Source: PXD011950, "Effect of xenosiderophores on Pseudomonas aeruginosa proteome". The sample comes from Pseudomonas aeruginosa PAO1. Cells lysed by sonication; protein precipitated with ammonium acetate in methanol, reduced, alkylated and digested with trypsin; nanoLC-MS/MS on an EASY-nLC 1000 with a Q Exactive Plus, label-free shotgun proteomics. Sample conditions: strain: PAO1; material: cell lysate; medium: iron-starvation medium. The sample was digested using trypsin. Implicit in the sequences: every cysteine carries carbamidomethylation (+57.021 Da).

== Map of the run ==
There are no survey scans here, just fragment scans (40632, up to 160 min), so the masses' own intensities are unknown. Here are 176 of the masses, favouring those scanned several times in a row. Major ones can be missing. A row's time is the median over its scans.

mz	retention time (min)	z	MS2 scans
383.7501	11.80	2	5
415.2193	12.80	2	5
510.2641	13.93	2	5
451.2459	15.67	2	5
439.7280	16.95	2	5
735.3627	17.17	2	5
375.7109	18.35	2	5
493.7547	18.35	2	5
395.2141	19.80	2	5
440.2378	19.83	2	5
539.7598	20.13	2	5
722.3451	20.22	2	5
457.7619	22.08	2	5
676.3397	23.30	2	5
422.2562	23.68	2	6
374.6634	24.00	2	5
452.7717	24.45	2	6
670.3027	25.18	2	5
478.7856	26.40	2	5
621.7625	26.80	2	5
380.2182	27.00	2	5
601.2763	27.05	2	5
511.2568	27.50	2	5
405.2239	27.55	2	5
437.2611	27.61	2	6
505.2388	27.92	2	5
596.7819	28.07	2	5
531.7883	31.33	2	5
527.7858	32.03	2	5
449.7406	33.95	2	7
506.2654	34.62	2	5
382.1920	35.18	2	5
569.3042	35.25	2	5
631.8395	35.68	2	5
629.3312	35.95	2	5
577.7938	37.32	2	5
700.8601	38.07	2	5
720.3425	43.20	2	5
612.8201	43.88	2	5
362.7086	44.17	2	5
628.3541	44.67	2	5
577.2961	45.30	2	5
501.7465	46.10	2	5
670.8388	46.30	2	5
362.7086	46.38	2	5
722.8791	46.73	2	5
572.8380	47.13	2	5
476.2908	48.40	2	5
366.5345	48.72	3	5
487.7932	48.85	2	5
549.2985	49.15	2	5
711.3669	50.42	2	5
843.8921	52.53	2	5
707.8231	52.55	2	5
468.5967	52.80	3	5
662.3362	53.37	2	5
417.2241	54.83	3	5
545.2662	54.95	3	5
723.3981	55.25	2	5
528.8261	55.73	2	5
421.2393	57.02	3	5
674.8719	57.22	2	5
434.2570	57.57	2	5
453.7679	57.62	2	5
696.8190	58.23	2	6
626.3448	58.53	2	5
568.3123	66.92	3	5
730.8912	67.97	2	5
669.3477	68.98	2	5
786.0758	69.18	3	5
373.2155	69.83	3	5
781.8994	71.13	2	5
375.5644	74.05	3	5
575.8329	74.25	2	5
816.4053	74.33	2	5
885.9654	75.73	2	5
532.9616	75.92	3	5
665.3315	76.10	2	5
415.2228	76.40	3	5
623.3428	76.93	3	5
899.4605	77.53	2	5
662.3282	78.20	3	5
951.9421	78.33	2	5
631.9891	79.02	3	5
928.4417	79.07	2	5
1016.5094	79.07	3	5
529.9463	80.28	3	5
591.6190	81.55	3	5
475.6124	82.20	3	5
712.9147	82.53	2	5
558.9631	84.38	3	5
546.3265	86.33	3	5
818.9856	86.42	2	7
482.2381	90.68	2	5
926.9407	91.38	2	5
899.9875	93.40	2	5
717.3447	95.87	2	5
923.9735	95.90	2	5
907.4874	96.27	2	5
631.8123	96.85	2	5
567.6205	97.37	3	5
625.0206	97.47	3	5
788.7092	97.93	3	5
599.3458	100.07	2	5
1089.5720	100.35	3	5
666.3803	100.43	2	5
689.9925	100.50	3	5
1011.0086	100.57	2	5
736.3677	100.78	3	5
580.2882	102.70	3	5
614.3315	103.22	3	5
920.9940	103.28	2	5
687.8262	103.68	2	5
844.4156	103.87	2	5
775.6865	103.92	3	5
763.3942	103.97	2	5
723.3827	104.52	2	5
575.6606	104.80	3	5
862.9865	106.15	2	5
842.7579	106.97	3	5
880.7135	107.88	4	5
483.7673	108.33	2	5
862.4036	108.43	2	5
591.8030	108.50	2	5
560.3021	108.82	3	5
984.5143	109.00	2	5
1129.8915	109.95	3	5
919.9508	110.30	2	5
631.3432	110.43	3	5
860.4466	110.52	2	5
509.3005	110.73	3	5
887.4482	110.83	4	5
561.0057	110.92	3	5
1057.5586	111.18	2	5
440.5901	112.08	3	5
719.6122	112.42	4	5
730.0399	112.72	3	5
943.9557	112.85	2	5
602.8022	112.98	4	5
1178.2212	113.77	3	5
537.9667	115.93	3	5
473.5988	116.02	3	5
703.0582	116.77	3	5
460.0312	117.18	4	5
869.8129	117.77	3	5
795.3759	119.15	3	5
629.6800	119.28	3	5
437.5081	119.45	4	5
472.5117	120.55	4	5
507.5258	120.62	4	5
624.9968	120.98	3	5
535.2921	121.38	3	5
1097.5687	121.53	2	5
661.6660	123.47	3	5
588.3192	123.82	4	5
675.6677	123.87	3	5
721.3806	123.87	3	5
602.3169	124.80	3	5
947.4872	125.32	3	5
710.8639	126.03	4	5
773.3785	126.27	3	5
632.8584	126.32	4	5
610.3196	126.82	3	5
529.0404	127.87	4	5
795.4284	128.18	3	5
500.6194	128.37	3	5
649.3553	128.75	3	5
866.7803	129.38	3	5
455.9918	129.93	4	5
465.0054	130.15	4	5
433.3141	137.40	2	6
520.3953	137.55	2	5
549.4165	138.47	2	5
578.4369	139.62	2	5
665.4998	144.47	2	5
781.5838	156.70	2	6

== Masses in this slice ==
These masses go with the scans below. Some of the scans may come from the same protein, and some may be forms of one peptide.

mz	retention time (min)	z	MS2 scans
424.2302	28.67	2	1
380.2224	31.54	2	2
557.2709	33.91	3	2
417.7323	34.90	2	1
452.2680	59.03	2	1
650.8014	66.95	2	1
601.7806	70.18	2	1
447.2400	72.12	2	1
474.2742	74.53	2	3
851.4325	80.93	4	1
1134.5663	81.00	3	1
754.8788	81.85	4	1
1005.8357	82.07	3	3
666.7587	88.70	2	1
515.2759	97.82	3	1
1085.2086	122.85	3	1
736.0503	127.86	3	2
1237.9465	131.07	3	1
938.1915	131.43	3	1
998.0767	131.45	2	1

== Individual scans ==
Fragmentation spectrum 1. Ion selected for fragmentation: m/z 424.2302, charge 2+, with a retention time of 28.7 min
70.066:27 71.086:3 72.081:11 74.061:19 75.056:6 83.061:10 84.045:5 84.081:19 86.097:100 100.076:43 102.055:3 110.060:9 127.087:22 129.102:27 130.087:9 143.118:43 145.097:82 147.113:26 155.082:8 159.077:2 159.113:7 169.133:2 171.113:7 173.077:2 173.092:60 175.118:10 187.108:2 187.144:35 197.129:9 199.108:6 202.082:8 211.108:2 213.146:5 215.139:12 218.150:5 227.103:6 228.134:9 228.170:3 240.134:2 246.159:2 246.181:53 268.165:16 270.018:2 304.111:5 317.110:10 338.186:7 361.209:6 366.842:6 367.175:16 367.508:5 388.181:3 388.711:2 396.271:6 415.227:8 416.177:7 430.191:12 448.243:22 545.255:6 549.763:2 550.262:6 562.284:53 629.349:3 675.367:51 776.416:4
Proposed sequence: ATLNSDVK (99%)
Source protein: Uncharacterized protein (PAERUG_P19_London_7_VIM_2_05_10_04149, A0A263PT36)
Interpreted peaks:
147.113: y1+
246.181: y2+
361.209: y3+
448.243: y4+
562.284: y5+
675.367: y6+
338.186: y6++
776.416: y7+
388.711: y7++
173.092: b2+
129.102: y1-H2O+
130.087: y1-NH3+
228.170: y2-H2O+
545.255: y5-NH3+
155.082: b2-H2O+
268.165: b3-H2O+
145.097: a2+
415.227: prec-H2O++
187.144: int. TL-CO
197.129: int. TL-H2O
202.082: int. NS
215.139: int. TL
228.134: int. LN
317.110: int. NSD
416.177: int. NSDV
430.191: int. LNSD
72.081: V immonium
74.061: T immonium
84.081: K-NH3 immonium
86.097: L/I immonium

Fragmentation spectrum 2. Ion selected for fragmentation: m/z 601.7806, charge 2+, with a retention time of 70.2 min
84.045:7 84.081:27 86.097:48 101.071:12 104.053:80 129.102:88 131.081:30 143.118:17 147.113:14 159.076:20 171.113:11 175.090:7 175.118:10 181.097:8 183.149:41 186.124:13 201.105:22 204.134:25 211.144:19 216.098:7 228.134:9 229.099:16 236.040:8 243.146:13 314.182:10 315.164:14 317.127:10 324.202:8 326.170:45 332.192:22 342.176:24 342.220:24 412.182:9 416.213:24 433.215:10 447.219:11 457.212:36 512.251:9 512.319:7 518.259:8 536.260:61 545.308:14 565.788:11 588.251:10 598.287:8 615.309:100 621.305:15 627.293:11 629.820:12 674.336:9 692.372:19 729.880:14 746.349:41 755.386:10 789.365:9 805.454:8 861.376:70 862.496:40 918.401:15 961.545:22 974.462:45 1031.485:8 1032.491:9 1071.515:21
Proposed sequence: MPLDMPADQGK (99%)
Source protein: Phosphoserine phosphatase (ALP65_02723, A0A3M5E3D8)
Interpreted peaks:
147.113: y1+
204.134: y2+
332.192: y3+
447.219: y4+
518.259: y5+
615.309: y6+
746.349: y7+
861.376: y8+
974.462: y9+
1071.515: y10+
536.260: y10++
229.099: b2+
457.212: b4+
588.251: b5+
129.102: y1-H2O+
186.124: y2-H2O+
314.182: y3-H2O+
315.164: y3-NH3+
598.287: y6-NH3+
201.105: a2+
183.149: int. PL-CO
211.144: int. PL
326.170: int. PLD
412.182: int. PADQ
84.045: Q-NH3 immonium
84.081: K-NH3 immonium
86.097: L/I immonium
101.071: Q immonium
104.053: M immonium
Likely also present: AVIEDNAWQR/2 at m/z 601.30, with b2+ 171.113, y1+ 175.118, y5+ 674.336, y6+ 789.365, y7+ 918.401, y8+ 1031.485

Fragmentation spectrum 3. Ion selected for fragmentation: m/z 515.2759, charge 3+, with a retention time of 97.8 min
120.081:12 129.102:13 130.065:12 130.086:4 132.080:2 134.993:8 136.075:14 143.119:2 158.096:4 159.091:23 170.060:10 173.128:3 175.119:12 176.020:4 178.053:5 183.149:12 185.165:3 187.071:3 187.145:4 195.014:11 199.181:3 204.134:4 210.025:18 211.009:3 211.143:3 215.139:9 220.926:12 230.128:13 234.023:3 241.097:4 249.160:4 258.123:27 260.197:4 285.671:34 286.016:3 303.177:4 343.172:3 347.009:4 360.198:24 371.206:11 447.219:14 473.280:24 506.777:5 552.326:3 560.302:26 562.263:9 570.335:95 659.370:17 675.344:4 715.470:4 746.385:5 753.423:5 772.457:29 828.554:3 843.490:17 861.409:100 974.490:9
Proposed sequence: FREEIADIPIANR (90%)
Source protein: Uncharacterized protein (PAERUG_P19_London_7_VIM_2_05_10_04149, A0A263PT36)
Interpreted peaks:
175.119: y1+
360.198: y3+
473.280: y4+
570.335: y5+
285.671: y5++
371.206: y10+++
562.263: b4+
675.344: b5+
746.385: b6+
861.409: b7+
974.490: b8+
343.172: y3-NH3+
183.149: int. IP-CO
187.071: int. AD
211.143: int. IP
120.081: F immonium

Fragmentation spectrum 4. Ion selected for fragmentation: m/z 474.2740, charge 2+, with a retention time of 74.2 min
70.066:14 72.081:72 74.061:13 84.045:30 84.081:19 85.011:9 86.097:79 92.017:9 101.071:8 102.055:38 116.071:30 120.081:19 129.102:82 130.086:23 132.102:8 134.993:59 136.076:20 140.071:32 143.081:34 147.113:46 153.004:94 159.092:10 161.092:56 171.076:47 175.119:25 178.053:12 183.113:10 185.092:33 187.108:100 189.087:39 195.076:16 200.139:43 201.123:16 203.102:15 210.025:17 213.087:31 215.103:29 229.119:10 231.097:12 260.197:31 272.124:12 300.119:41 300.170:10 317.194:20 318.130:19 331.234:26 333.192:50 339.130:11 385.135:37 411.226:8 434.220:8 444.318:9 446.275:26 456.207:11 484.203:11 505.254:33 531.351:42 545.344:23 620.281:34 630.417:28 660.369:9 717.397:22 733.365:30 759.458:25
Proposed sequence: STEVSIAKL (99%)
Source protein: Probable molybdopterin-binding protein (PA3441, Q9HYG5)
Interpreted peaks:
132.102: y1+
260.197: y2+
331.234: y3+
444.318: y4+
531.351: y5+
630.417: y6+
759.458: y7+
189.087: b2+
318.130: b3+
171.076: b2-H2O+
300.119: b3-H2O+
161.092: a2+
72.081: V immonium
74.061: T immonium
84.045: E-H2O immonium
84.081: K-NH3 immonium
86.097: L/I immonium
102.055: E immonium

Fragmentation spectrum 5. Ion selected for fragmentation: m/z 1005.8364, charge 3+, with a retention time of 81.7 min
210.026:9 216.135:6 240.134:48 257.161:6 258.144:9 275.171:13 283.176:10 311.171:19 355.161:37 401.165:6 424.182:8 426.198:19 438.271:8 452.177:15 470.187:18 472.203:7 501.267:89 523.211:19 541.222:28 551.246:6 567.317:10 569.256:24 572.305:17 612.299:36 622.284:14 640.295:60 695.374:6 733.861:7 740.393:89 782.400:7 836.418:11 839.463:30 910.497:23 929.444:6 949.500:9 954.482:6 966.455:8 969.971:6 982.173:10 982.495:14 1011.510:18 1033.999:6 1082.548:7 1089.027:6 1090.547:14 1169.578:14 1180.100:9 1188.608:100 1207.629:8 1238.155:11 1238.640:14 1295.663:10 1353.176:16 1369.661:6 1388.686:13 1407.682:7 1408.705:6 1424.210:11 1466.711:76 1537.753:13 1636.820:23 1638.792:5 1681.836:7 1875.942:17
Proposed sequence: APAADDVPVLQEQSKPAESAGDVPAAPEQK (99%)
Source protein: Protein-export membrane protein SecG (secG, Q9HV52)
Interpreted peaks:
275.171: y2+
501.267: y4+
572.305: y5+
740.393: y7+
839.463: y8+
954.482: y9+
1011.510: y10+
1082.548: y11+
1169.578: y12+
1369.661: y14+
1466.711: y15+
733.861: y15++
1681.836: y17+
969.971: y19++
1033.999: y20++
1090.547: y21++
1188.608: y23++
1295.663: y25++
1353.176: y26++
1388.686: y27++
1424.210: y28++
240.134: b3+
311.171: b4+
426.198: b5+
541.222: b6+
640.295: b7+
836.418: b9+
949.500: b10+
1089.027: b22++
257.161: y2-H2O+
258.144: y2-NH3+
1180.100: y23-NH3++
523.211: b6-H2O+
622.284: b7-H2O+
283.176: a4+
612.299: a7+
216.135: int. SK
355.161: int. PEQ
401.165: int. ADDV
438.271: int. PVLQ
470.187: int. PAADD
567.317: int. PVLQE
569.256: int. PAADDV
695.374: int. PVLQEQ

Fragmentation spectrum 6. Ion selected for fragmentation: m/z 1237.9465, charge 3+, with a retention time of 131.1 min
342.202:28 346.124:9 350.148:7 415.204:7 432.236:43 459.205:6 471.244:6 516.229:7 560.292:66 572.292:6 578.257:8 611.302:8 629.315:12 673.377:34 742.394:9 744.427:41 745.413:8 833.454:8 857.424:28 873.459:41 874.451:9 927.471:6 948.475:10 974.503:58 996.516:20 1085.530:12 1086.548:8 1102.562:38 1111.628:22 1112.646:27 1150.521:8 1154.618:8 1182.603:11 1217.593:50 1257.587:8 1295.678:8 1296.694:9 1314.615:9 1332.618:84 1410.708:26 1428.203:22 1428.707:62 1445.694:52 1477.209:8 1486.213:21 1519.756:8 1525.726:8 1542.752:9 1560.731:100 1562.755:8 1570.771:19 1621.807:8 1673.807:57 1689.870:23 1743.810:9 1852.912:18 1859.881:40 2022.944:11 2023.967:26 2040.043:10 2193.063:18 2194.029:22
Proposed sequence: LLDETGLDPEVHTVGLYWLDLDDQTEALQWAR (99%)
Source protein: Glycine oxidase (thiO, P33642)
Interpreted peaks:
432.236: y3+
560.292: y4+
673.377: y5+
873.459: y7+
974.503: y8+
1102.562: y9+
1217.593: y10+
1332.618: y11+
1445.694: y12+
1560.731: y13+
1673.807: y14+
1859.881: y15+
2022.944: y16+
2193.063: y18+
1428.203: y24++
1570.771: y27++
342.202: b3+
471.244: b4+
572.292: b5+
629.315: b6+
742.394: b7+
857.424: b8+
1182.603: b11+
1519.756: b14+
1689.870: b16+
1852.912: b17+
415.204: y3-NH3+
1085.530: y9-NH3+
1314.615: y11-H2O+
1477.209: y25-NH3++
611.302: b6-H2O+
346.124: int. DET
350.148: int. YW
459.205: int. LDET
578.257: int. YWLD
1428.707: y24++ M+1

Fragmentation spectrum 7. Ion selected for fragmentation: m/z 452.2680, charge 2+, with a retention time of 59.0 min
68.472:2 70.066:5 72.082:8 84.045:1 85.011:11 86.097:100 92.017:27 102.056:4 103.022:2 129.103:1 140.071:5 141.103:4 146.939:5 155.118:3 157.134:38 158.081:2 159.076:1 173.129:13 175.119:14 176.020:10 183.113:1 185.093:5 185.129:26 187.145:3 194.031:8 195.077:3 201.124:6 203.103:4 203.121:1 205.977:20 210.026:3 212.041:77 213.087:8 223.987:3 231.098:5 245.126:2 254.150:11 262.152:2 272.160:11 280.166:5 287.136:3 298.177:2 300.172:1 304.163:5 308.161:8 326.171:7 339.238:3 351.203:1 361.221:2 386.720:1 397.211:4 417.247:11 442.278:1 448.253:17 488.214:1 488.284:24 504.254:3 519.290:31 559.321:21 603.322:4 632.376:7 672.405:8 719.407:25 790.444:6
Proposed sequence: LASLASVSR (99%)
Source protein: Murein tetrapeptide carboxypeptidase (PA5198, Q9HTZ1)
Interpreted peaks:
175.119: y1+
262.152: y2+
361.221: y3+
448.253: y4+
519.290: y5+
632.376: y6+
719.407: y7+
790.444: y8+
185.129: b2+
272.160: b3+
245.126: y2-NH3+
351.203: y7-H2O++
386.720: y8-H2O++
254.150: b3-H2O+
157.134: a2+
159.076: int. AS
173.129: int. SL-CO
183.113: int. SL-H2O
201.124: int. SL
72.082: V immonium
86.097: L/I immonium
Likely also present: ETLAAIER/2 at m/z 451.75, with b2+ 231.098, y2+ 304.163, y3+ 417.247, y4+ 488.284, y5+ 559.321, y6+ 672.405

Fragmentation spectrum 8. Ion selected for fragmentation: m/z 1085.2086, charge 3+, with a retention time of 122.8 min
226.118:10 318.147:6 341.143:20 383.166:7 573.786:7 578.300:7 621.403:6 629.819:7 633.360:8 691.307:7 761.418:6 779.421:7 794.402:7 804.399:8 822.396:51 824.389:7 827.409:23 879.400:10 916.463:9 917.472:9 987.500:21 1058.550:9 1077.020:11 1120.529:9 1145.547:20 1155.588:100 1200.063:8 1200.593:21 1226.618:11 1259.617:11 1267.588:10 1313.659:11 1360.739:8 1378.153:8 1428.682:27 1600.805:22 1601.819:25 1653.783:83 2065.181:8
Proposed sequence: EVHIDDLPPELLTQPQDSAPAANWEQALR (90%)
Source protein: DNA-binding transcriptional regulator NtrC (ntrC, Q9HU59)
Interpreted peaks:
916.463: y7+
987.500: y8+
1058.550: y9+
1155.588: y10+
578.300: y10++
1226.618: y11+
1313.659: y12+
1428.682: y13+
1653.783: y15+
827.409: y15++
822.396: b7+
1145.547: b10+
629.819: b11++
1600.805: b14+
691.307: b6-H2O+
804.399: b7-H2O+
794.402: a7+
226.118: int. QP
341.143: int. PQD
917.472: y7+ M+1
1601.819: b14+ M+1

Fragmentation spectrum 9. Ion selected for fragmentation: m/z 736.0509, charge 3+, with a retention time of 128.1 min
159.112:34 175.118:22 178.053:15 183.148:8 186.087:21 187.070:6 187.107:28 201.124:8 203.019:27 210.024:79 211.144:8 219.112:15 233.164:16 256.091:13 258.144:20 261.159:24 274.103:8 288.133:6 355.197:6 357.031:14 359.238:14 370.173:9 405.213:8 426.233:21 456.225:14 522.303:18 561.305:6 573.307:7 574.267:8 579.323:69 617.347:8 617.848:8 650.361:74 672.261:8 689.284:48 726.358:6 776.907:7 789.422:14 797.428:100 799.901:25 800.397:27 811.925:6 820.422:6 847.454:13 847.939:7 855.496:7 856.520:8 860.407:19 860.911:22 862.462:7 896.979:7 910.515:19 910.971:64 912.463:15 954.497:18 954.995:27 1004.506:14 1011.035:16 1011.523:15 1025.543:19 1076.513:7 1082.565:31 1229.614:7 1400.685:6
Proposed sequence: GQIDVAAAYRDLLTASSEVAR (90%)
Source protein: Phosphoserine phosphatase (ALP65_02723, A0A3M5E3D8)
Interpreted peaks:
175.118: y1+
561.305: y5+
820.422: y8+
811.925: y15++
847.454: y16++
896.979: y17++
954.497: y18++
1011.035: y19++
186.087: b2+
650.361: y12-H2O++
954.995: y18++ M+1

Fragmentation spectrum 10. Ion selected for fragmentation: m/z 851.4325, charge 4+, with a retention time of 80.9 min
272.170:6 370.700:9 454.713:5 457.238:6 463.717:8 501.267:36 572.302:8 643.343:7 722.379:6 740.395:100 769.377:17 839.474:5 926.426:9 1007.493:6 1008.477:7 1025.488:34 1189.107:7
Proposed sequence: QEKAPAADDVPVLQEQSKPAESAGDVPAAPEQK at M+2 (85%) or anything else (15%)
Source protein: Protein-export membrane protein SecG (secG, Q9HV52)
Interpreted peaks:
501.267: y4+
572.302: y5+
643.343: y6+
740.395: y7+
370.700: y7++
839.474: y8+
457.238: b4+
926.426: b9+
463.717: b9++
1025.488: b10+
722.379: y7-H2O+
454.713: b9-H2O++
1007.493: b10-H2O+
1008.477: b10-NH3+

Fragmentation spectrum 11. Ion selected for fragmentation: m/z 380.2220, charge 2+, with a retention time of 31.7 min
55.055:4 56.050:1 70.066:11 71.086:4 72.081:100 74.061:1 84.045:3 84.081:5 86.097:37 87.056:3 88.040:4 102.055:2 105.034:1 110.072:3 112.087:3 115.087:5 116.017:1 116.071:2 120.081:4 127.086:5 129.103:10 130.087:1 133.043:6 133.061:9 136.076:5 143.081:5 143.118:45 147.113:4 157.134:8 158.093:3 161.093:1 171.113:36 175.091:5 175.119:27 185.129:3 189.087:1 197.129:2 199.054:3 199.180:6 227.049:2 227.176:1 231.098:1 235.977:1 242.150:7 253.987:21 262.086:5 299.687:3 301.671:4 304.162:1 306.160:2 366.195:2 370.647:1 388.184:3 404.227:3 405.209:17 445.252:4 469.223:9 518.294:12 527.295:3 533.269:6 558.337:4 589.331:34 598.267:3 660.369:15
Proposed sequence: VAAITER (98%)
Source protein: Phosphoserine phosphatase (ALP65_02723, A0A3M5E3D8)
Interpreted peaks:
175.119: y1+
304.162: y2+
405.209: y3+
518.294: y4+
589.331: y5+
660.369: y6+
171.113: b2+
242.150: b3+
158.093: y1-NH3+
388.184: y3-NH3+
143.118: a2+
115.087: int. AA-CO
143.081: int. AA
157.134: int. AI-CO
185.129: int. AI
231.098: int. TE
72.081: V immonium
74.061: T immonium
84.045: E-H2O immonium
86.097: L/I immonium
102.055: E immonium
112.087: R-NH3 immonium

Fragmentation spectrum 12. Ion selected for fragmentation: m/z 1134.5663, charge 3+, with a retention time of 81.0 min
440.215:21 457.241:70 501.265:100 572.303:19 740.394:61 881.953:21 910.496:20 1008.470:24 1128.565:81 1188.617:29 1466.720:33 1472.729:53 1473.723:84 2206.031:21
Proposed sequence: QEKAPAADDVPVLQEQSKPAESAGDVPAAPEQK at M+1 (60%) or anything else (40%)
Source protein: Protein-export membrane protein SecG (secG, Q9HV52), if the peptide is right
Interpreted peaks:
501.265: y4+
572.303: y5+
740.394: y7+
1466.720: y15+
1188.617: y23++
1472.729: y29++
457.241: b4+
440.215: b4-NH3+
1008.470: b10-NH3+
1128.565: prec-NH3+++

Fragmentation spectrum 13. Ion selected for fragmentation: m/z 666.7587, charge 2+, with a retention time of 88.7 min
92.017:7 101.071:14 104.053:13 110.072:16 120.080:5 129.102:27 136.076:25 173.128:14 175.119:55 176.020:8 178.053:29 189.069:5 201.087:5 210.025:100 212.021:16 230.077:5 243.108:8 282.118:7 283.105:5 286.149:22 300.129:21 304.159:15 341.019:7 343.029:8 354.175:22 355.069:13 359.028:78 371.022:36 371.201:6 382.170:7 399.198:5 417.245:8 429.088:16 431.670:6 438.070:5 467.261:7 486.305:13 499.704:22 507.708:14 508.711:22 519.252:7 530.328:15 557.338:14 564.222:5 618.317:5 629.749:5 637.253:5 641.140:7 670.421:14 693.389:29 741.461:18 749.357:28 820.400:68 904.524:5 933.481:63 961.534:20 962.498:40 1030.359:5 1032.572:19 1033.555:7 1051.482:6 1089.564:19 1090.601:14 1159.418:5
Proposed sequence: no reliable match
Several fragments fit a peptide of similar m/z: GGQGVIAMVTNER/2 at m/z 666.34, with y1+ 175.119, b3+ 243.108, b4+ 300.129, y2+ 304.159, b5+ 399.198, y4+ 519.252, y5+ 618.317, y6+ 749.357, y7+ 820.400, y8+ 933.481

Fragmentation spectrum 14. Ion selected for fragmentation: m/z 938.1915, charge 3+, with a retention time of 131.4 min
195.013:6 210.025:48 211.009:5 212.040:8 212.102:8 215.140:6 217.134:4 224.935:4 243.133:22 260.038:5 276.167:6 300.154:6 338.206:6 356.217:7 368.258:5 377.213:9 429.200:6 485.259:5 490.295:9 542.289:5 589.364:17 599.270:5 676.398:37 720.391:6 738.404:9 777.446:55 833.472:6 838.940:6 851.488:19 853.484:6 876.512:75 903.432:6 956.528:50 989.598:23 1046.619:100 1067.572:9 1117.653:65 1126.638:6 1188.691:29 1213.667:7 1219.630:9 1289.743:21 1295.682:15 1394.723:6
Proposed sequence: EIIEGPVLSEIDVQTAAGIVTSVITTR at M+1 (90%)
Source protein: Probable molybdopterin-binding protein (PA3441, Q9HYG5)
Interpreted peaks:
276.167: y2+
377.213: y3+
490.295: y4+
589.364: y5+
676.398: y6+
777.446: y7+
876.512: y8+
989.598: y9+
1046.619: y10+
1117.653: y11+
1188.691: y12+
1289.743: y13+
243.133: b2+
356.217: b3+
485.259: b4+
542.289: b5+
738.404: b7+
851.488: b8+
1067.572: b10+
1295.682: b12+
1394.723: b13+
1126.638: y22-H2O++
338.206: b3-H2O+
720.391: b7-H2O+
833.472: b8-H2O+
215.140: a2+
300.154: int. IEG

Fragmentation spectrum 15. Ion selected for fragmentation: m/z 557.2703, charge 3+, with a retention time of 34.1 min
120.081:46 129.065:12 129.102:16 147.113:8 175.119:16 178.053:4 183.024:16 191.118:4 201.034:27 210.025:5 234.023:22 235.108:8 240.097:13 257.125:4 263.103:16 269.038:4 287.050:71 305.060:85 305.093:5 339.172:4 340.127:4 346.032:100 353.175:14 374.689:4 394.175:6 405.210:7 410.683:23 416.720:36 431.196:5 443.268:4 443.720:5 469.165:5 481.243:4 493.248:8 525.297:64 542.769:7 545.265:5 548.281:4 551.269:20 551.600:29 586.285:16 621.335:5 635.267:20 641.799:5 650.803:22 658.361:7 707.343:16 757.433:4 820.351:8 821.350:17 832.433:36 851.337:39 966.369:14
Proposed sequence: QQIESHDPNKVCSK (99%)
Source protein: Uncharacterized protein (PAERUG_P19_London_7_VIM_2_05_10_04149, A0A263PT36)
Interpreted peaks:
147.113: y1+
394.175: y3+
493.248: y4+
621.335: y5+
832.433: y7+
416.720: y7++
542.769: y9++
650.803: y11++
707.343: y12++
257.125: b2+
586.285: b5+
129.102: y1-H2O+
641.799: y11-H2O++
240.097: b2-NH3+
481.243: b4-H2O+
353.175: b6-H2O++
820.351: b7-H2O+
821.350: b7-NH3+
410.683: b7-H2O++
551.269: prec-H2O+++
551.600: prec-NH3+++
340.127: int. SHD
469.165: int. ESHD

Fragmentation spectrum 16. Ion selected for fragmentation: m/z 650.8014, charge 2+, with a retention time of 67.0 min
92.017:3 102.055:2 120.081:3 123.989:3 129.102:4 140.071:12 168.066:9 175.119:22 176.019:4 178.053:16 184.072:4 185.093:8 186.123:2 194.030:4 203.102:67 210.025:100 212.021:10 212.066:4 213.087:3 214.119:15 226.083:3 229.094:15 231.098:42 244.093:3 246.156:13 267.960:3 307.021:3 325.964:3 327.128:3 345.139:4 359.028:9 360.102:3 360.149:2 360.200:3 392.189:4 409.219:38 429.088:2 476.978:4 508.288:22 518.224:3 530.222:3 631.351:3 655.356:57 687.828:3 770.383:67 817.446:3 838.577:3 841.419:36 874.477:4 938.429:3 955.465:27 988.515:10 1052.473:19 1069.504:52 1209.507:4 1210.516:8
Proposed sequence: unassigned
Several fragments fit a peptide of similar m/z: TENNADFVYAR/2 at m/z 650.30, with y1+ 175.119, b2+ 231.098, y2+ 246.156, b3+ 345.139, y3+ 409.219, y4+ 508.288, b5+ 530.222, y5+ 655.356, y6+ 770.383, y7+ 841.419, y8+ 955.465, y9+ 1069.504

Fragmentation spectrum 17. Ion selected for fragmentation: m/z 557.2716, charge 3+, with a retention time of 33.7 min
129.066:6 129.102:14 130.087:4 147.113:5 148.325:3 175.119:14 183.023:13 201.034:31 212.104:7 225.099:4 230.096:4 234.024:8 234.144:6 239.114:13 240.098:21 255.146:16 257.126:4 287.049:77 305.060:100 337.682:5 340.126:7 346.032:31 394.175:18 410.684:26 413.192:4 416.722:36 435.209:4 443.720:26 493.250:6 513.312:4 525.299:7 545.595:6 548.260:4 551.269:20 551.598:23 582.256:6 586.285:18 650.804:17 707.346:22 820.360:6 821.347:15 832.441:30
The same precursor as scan 15 and at about the same time. The peaks in common include scan 15's b5+, y1+, y3+, y4+, y7+, y7++, y11++ and y12++.
Proposed sequence: QQIESHDPNKVCSK (99%)
Source protein: Uncharacterized protein (PAERUG_P19_London_7_VIM_2_05_10_04149, A0A263PT36)
Interpreted peaks:
147.113: y1+
234.144: y2+
394.175: y3+
493.250: y4+
832.441: y7+
416.722: y7++
650.804: y11++
707.346: y12++
257.126: b2+
586.285: b5+
129.102: y1-H2O+
130.087: y1-NH3+
239.114: b2-H2O+
240.098: b2-NH3+
820.360: b7-H2O+
821.347: b7-NH3+
410.684: b7-H2O++
551.269: prec-H2O+++
551.598: prec-NH3+++
212.104: int. PN
225.099: int. SH
340.126: int. SHD

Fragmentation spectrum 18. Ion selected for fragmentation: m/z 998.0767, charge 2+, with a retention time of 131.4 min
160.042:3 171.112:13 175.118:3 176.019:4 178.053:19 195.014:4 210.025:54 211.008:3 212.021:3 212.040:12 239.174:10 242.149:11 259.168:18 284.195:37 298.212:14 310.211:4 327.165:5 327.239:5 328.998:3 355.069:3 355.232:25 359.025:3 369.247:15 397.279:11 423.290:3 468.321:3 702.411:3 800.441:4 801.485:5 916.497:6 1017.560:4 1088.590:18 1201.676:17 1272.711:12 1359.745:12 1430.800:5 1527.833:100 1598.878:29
Proposed sequence: VALIAPASAIATDVLEATLR (99%)
Source protein: Murein tetrapeptide carboxypeptidase (PA5198, Q9HTZ1)
Interpreted peaks:
175.118: y1+
702.411: y6+
801.485: y7+
916.497: y8+
1017.560: y9+
1088.590: y10+
1201.676: y11+
1272.711: y12+
1359.745: y13+
1527.833: y15+
1598.878: y16+
171.112: b2+
284.195: b3+
397.279: b4+
468.321: b5+
298.212: int. ALI
327.165: int. APAS
369.247: int. ALIA

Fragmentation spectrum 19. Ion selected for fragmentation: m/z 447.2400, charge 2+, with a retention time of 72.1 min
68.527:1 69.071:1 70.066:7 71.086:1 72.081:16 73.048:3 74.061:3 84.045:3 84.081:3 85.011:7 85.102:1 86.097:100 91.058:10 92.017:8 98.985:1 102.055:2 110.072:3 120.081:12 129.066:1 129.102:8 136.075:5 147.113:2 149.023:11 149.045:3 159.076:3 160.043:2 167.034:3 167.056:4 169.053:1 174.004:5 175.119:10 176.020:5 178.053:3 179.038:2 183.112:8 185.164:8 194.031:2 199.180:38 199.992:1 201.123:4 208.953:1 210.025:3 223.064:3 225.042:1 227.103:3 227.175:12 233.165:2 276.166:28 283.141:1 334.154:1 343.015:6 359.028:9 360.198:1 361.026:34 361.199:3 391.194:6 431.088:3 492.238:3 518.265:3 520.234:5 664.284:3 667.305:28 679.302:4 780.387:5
Proposed sequence: ILFEDTR (99%)
Source protein: Uncharacterized protein (PAERUG_P19_London_7_VIM_2_05_10_04149, A0A263PT36)
Interpreted peaks:
175.119: y1+
276.166: y2+
391.194: y3+
520.234: y4+
667.305: y5+
334.154: y5++
780.387: y6+
227.175: b2+
199.180: a2+
74.061: T immonium
84.045: E-H2O immonium
86.097: L/I immonium
102.055: E immonium
120.081: F immonium

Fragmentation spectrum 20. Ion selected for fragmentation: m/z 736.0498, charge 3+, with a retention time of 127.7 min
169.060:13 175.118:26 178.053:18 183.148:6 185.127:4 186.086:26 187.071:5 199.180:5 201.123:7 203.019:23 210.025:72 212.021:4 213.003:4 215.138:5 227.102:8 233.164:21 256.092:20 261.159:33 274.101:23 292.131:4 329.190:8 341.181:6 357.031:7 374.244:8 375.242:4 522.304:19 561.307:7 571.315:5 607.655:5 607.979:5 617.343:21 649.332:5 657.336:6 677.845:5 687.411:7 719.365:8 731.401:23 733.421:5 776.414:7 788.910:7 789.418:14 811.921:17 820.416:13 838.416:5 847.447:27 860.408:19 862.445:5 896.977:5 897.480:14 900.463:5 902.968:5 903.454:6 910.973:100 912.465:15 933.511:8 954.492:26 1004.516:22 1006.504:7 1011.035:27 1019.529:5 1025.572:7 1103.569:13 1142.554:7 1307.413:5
Same precursor as scan 9 and at about the same time. Shared peaks include that scan's y1+, y5+, y8+, y15++, y16++, y17++, y18++ and y19++.
Proposed sequence: GQIDVAAAYRDLLTASSEVAR (90%)
Source protein: Phosphoserine phosphatase (ALP65_02723, A0A3M5E3D8)
Interpreted peaks:
175.118: y1+
561.307: y5+
719.365: y7+
820.416: y8+
933.511: y9+
776.414: y14++
811.921: y15++
847.447: y16++
896.977: y17++
954.492: y18++
1011.035: y19++
186.086: b2+
169.060: b2-NH3+
1142.554: b11-H2O+
1103.569: prec++

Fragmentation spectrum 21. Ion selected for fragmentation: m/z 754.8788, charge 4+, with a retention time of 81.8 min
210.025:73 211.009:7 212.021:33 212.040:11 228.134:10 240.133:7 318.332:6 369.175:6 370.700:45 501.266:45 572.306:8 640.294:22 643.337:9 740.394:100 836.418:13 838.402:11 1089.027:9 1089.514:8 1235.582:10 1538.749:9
Proposed sequence: APAADDVPVLQEQSKPAESAGDVPAAPEQK at M+1 (85%) or anything else (15%)
Source protein: Protein-export membrane protein SecG (secG, Q9HV52)
Interpreted peaks:
501.266: y4+
572.306: y5+
643.337: y6+
740.394: y7+
370.700: y7++
240.133: b3+
640.294: b7+
836.418: b9+
1089.027: b22++
369.175: int. GDVP

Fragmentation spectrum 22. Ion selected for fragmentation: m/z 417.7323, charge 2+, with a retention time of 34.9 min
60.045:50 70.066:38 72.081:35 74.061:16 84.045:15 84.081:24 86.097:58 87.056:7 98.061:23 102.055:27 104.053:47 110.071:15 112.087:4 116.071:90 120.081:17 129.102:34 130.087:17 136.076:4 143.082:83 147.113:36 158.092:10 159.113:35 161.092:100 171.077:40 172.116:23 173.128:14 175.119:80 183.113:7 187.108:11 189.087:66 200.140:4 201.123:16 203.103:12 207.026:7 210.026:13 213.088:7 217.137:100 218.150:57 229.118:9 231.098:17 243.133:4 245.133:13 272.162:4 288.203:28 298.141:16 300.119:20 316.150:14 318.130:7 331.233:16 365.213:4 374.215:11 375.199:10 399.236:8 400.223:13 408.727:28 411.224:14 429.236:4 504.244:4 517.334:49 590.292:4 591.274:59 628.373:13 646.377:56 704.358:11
Against scan 4, the neutral mass is about 113.08 Da lighter. Shared peaks include that scan's b2+ and b3+. Shifted by that mass: scan 4's y2+ to 147.113 (y1+ here), y3+ to 218.150 (y2+ here), y4+ to 331.233 (y3+ here), y6+ to 517.334 (y5+ here), y7+ to 646.377 (y6+ here).
Proposed sequence: STEVSIAK (99%)
Source protein: Probable molybdopterin-binding protein (PA3441, Q9HYG5)
Interpreted peaks:
147.113: y1+
218.150: y2+
331.233: y3+
517.334: y5+
646.377: y6+
374.215: y7++
189.087: b2+
318.130: b3+
129.102: y1-H2O+
130.087: y1-NH3+
200.140: y2-H2O+
201.123: y2-NH3+
365.213: y7-H2O++
171.077: b2-H2O+
300.119: b3-H2O+
60.045: a1+
161.092: a2+
408.727: prec-H2O++
159.113: int. VS-CO
187.108: int. VS
203.103: int. TE-CO
213.088: int. TE-H2O
229.118: int. EV
231.098: int. TE
272.162: int. SIA
298.141: int. EVS-H2O
316.150: int. EVS
429.236: int. EVSI
72.081: V immonium
74.061: T immonium
84.045: E-H2O immonium
84.081: K-NH3 immonium
86.097: L/I immonium
102.055: E immonium
Likely also present: MLSEAER/2 at m/z 418.20, with y1+ 175.119, b2+ 245.133, y3+ 375.199, y4+ 504.244, y5+ 591.274, y6+ 704.358

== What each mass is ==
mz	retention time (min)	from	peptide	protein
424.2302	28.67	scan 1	ATLNSDVK	Uncharacterized protein (A0A263PT36)
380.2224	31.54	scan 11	VAAITER	Phosphoserine phosphatase (A0A3M5E3D8)
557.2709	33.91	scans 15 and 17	QQIESHDPNKVCSK	Uncharacterized protein (A0A263PT36)
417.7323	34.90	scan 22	STEVSIAK	Probable molybdopterin-binding protein (Q9HYG5)
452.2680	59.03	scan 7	LASLASVSR	PA5198
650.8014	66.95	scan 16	unlabelled	-
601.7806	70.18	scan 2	MPLDMPADQGK	Phosphoserine phosphatase (A0A3M5E3D8)
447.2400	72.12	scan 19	ILFEDTR	Uncharacterized protein (A0A263PT36)
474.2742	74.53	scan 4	STEVSIAKL	Probable molybdopterin-binding protein (Q9HYG5)
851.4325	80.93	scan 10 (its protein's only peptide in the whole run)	QEKAPAADDVPVLQEQSKPAESAGDVPAAPEQK at M+2	secG (rests on one peptide)
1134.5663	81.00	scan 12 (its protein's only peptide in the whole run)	QEKAPAADDVPVLQEQSKPAESAGDVPAAPEQK at M+1 (uncertain)	secG, if the peptide is right (rests on one peptide)
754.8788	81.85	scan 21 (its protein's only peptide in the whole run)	APAADDVPVLQEQSKPAESAGDVPAAPEQK at M+1	secG (rests on one peptide)
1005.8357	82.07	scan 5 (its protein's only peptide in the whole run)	APAADDVPVLQEQSKPAESAGDVPAAPEQK	secG (rests on one peptide)
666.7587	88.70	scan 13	unlabelled	-
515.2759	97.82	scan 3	FREEIADIPIANR	Uncharacterized protein (A0A263PT36)
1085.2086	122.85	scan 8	EVHIDDLPPELLTQPQDSAPAANWEQALR	ntrC
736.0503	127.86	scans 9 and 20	GQIDVAAAYRDLLTASSEVAR	Phosphoserine phosphatase (A0A3M5E3D8)
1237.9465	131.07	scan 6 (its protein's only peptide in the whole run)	LLDETGLDPEVHTVGLYWLDLDDQTEALQWAR	thiO (rests on one peptide)
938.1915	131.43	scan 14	EIIEGPVLSEIDVQTAAGIVTSVITTR at M+1	Probable molybdopterin-binding protein (Q9HYG5)
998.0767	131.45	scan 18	VALIAPASAIATDVLEATLR	PA5198

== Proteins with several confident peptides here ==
- Scans 1, 3, 15, 17 and 19: 4 peptides of Uncharacterized protein (PAERUG_P19_London_7_VIM_2_05_10_04149, A0A263PT36). These scans cover residues 2-9, 40-53, 61-67 and 70-82 of its 155 residues.
- Scans 2, 9, 11 and 20: 3 peptides of Phosphoserine phosphatase (ALP65_02723, A0A3M5E3D8). These scans cover residues 136-146, 220-226 and 399-419 of its 619 residues.
- Scans 4, 14 and 22: 3 peptides of Probable molybdopterin-binding protein (PA3441, Q9HYG5). These scans cover residues 18-44 and 63-71 of its 71 residues.
- Scans 5, 10 and 21: 2 peptides of Protein-export membrane protein SecG (secG, Q9HV52). These scans cover residues 97-129 of its 129 residues. Scan 12 may belong here too.
- Scans 7 and 18: 2 peptides of Murein tetrapeptide carboxypeptidase (PA5198, Q9HTZ1). These scans cover residues 18-37 and 155-163 of its 307 residues.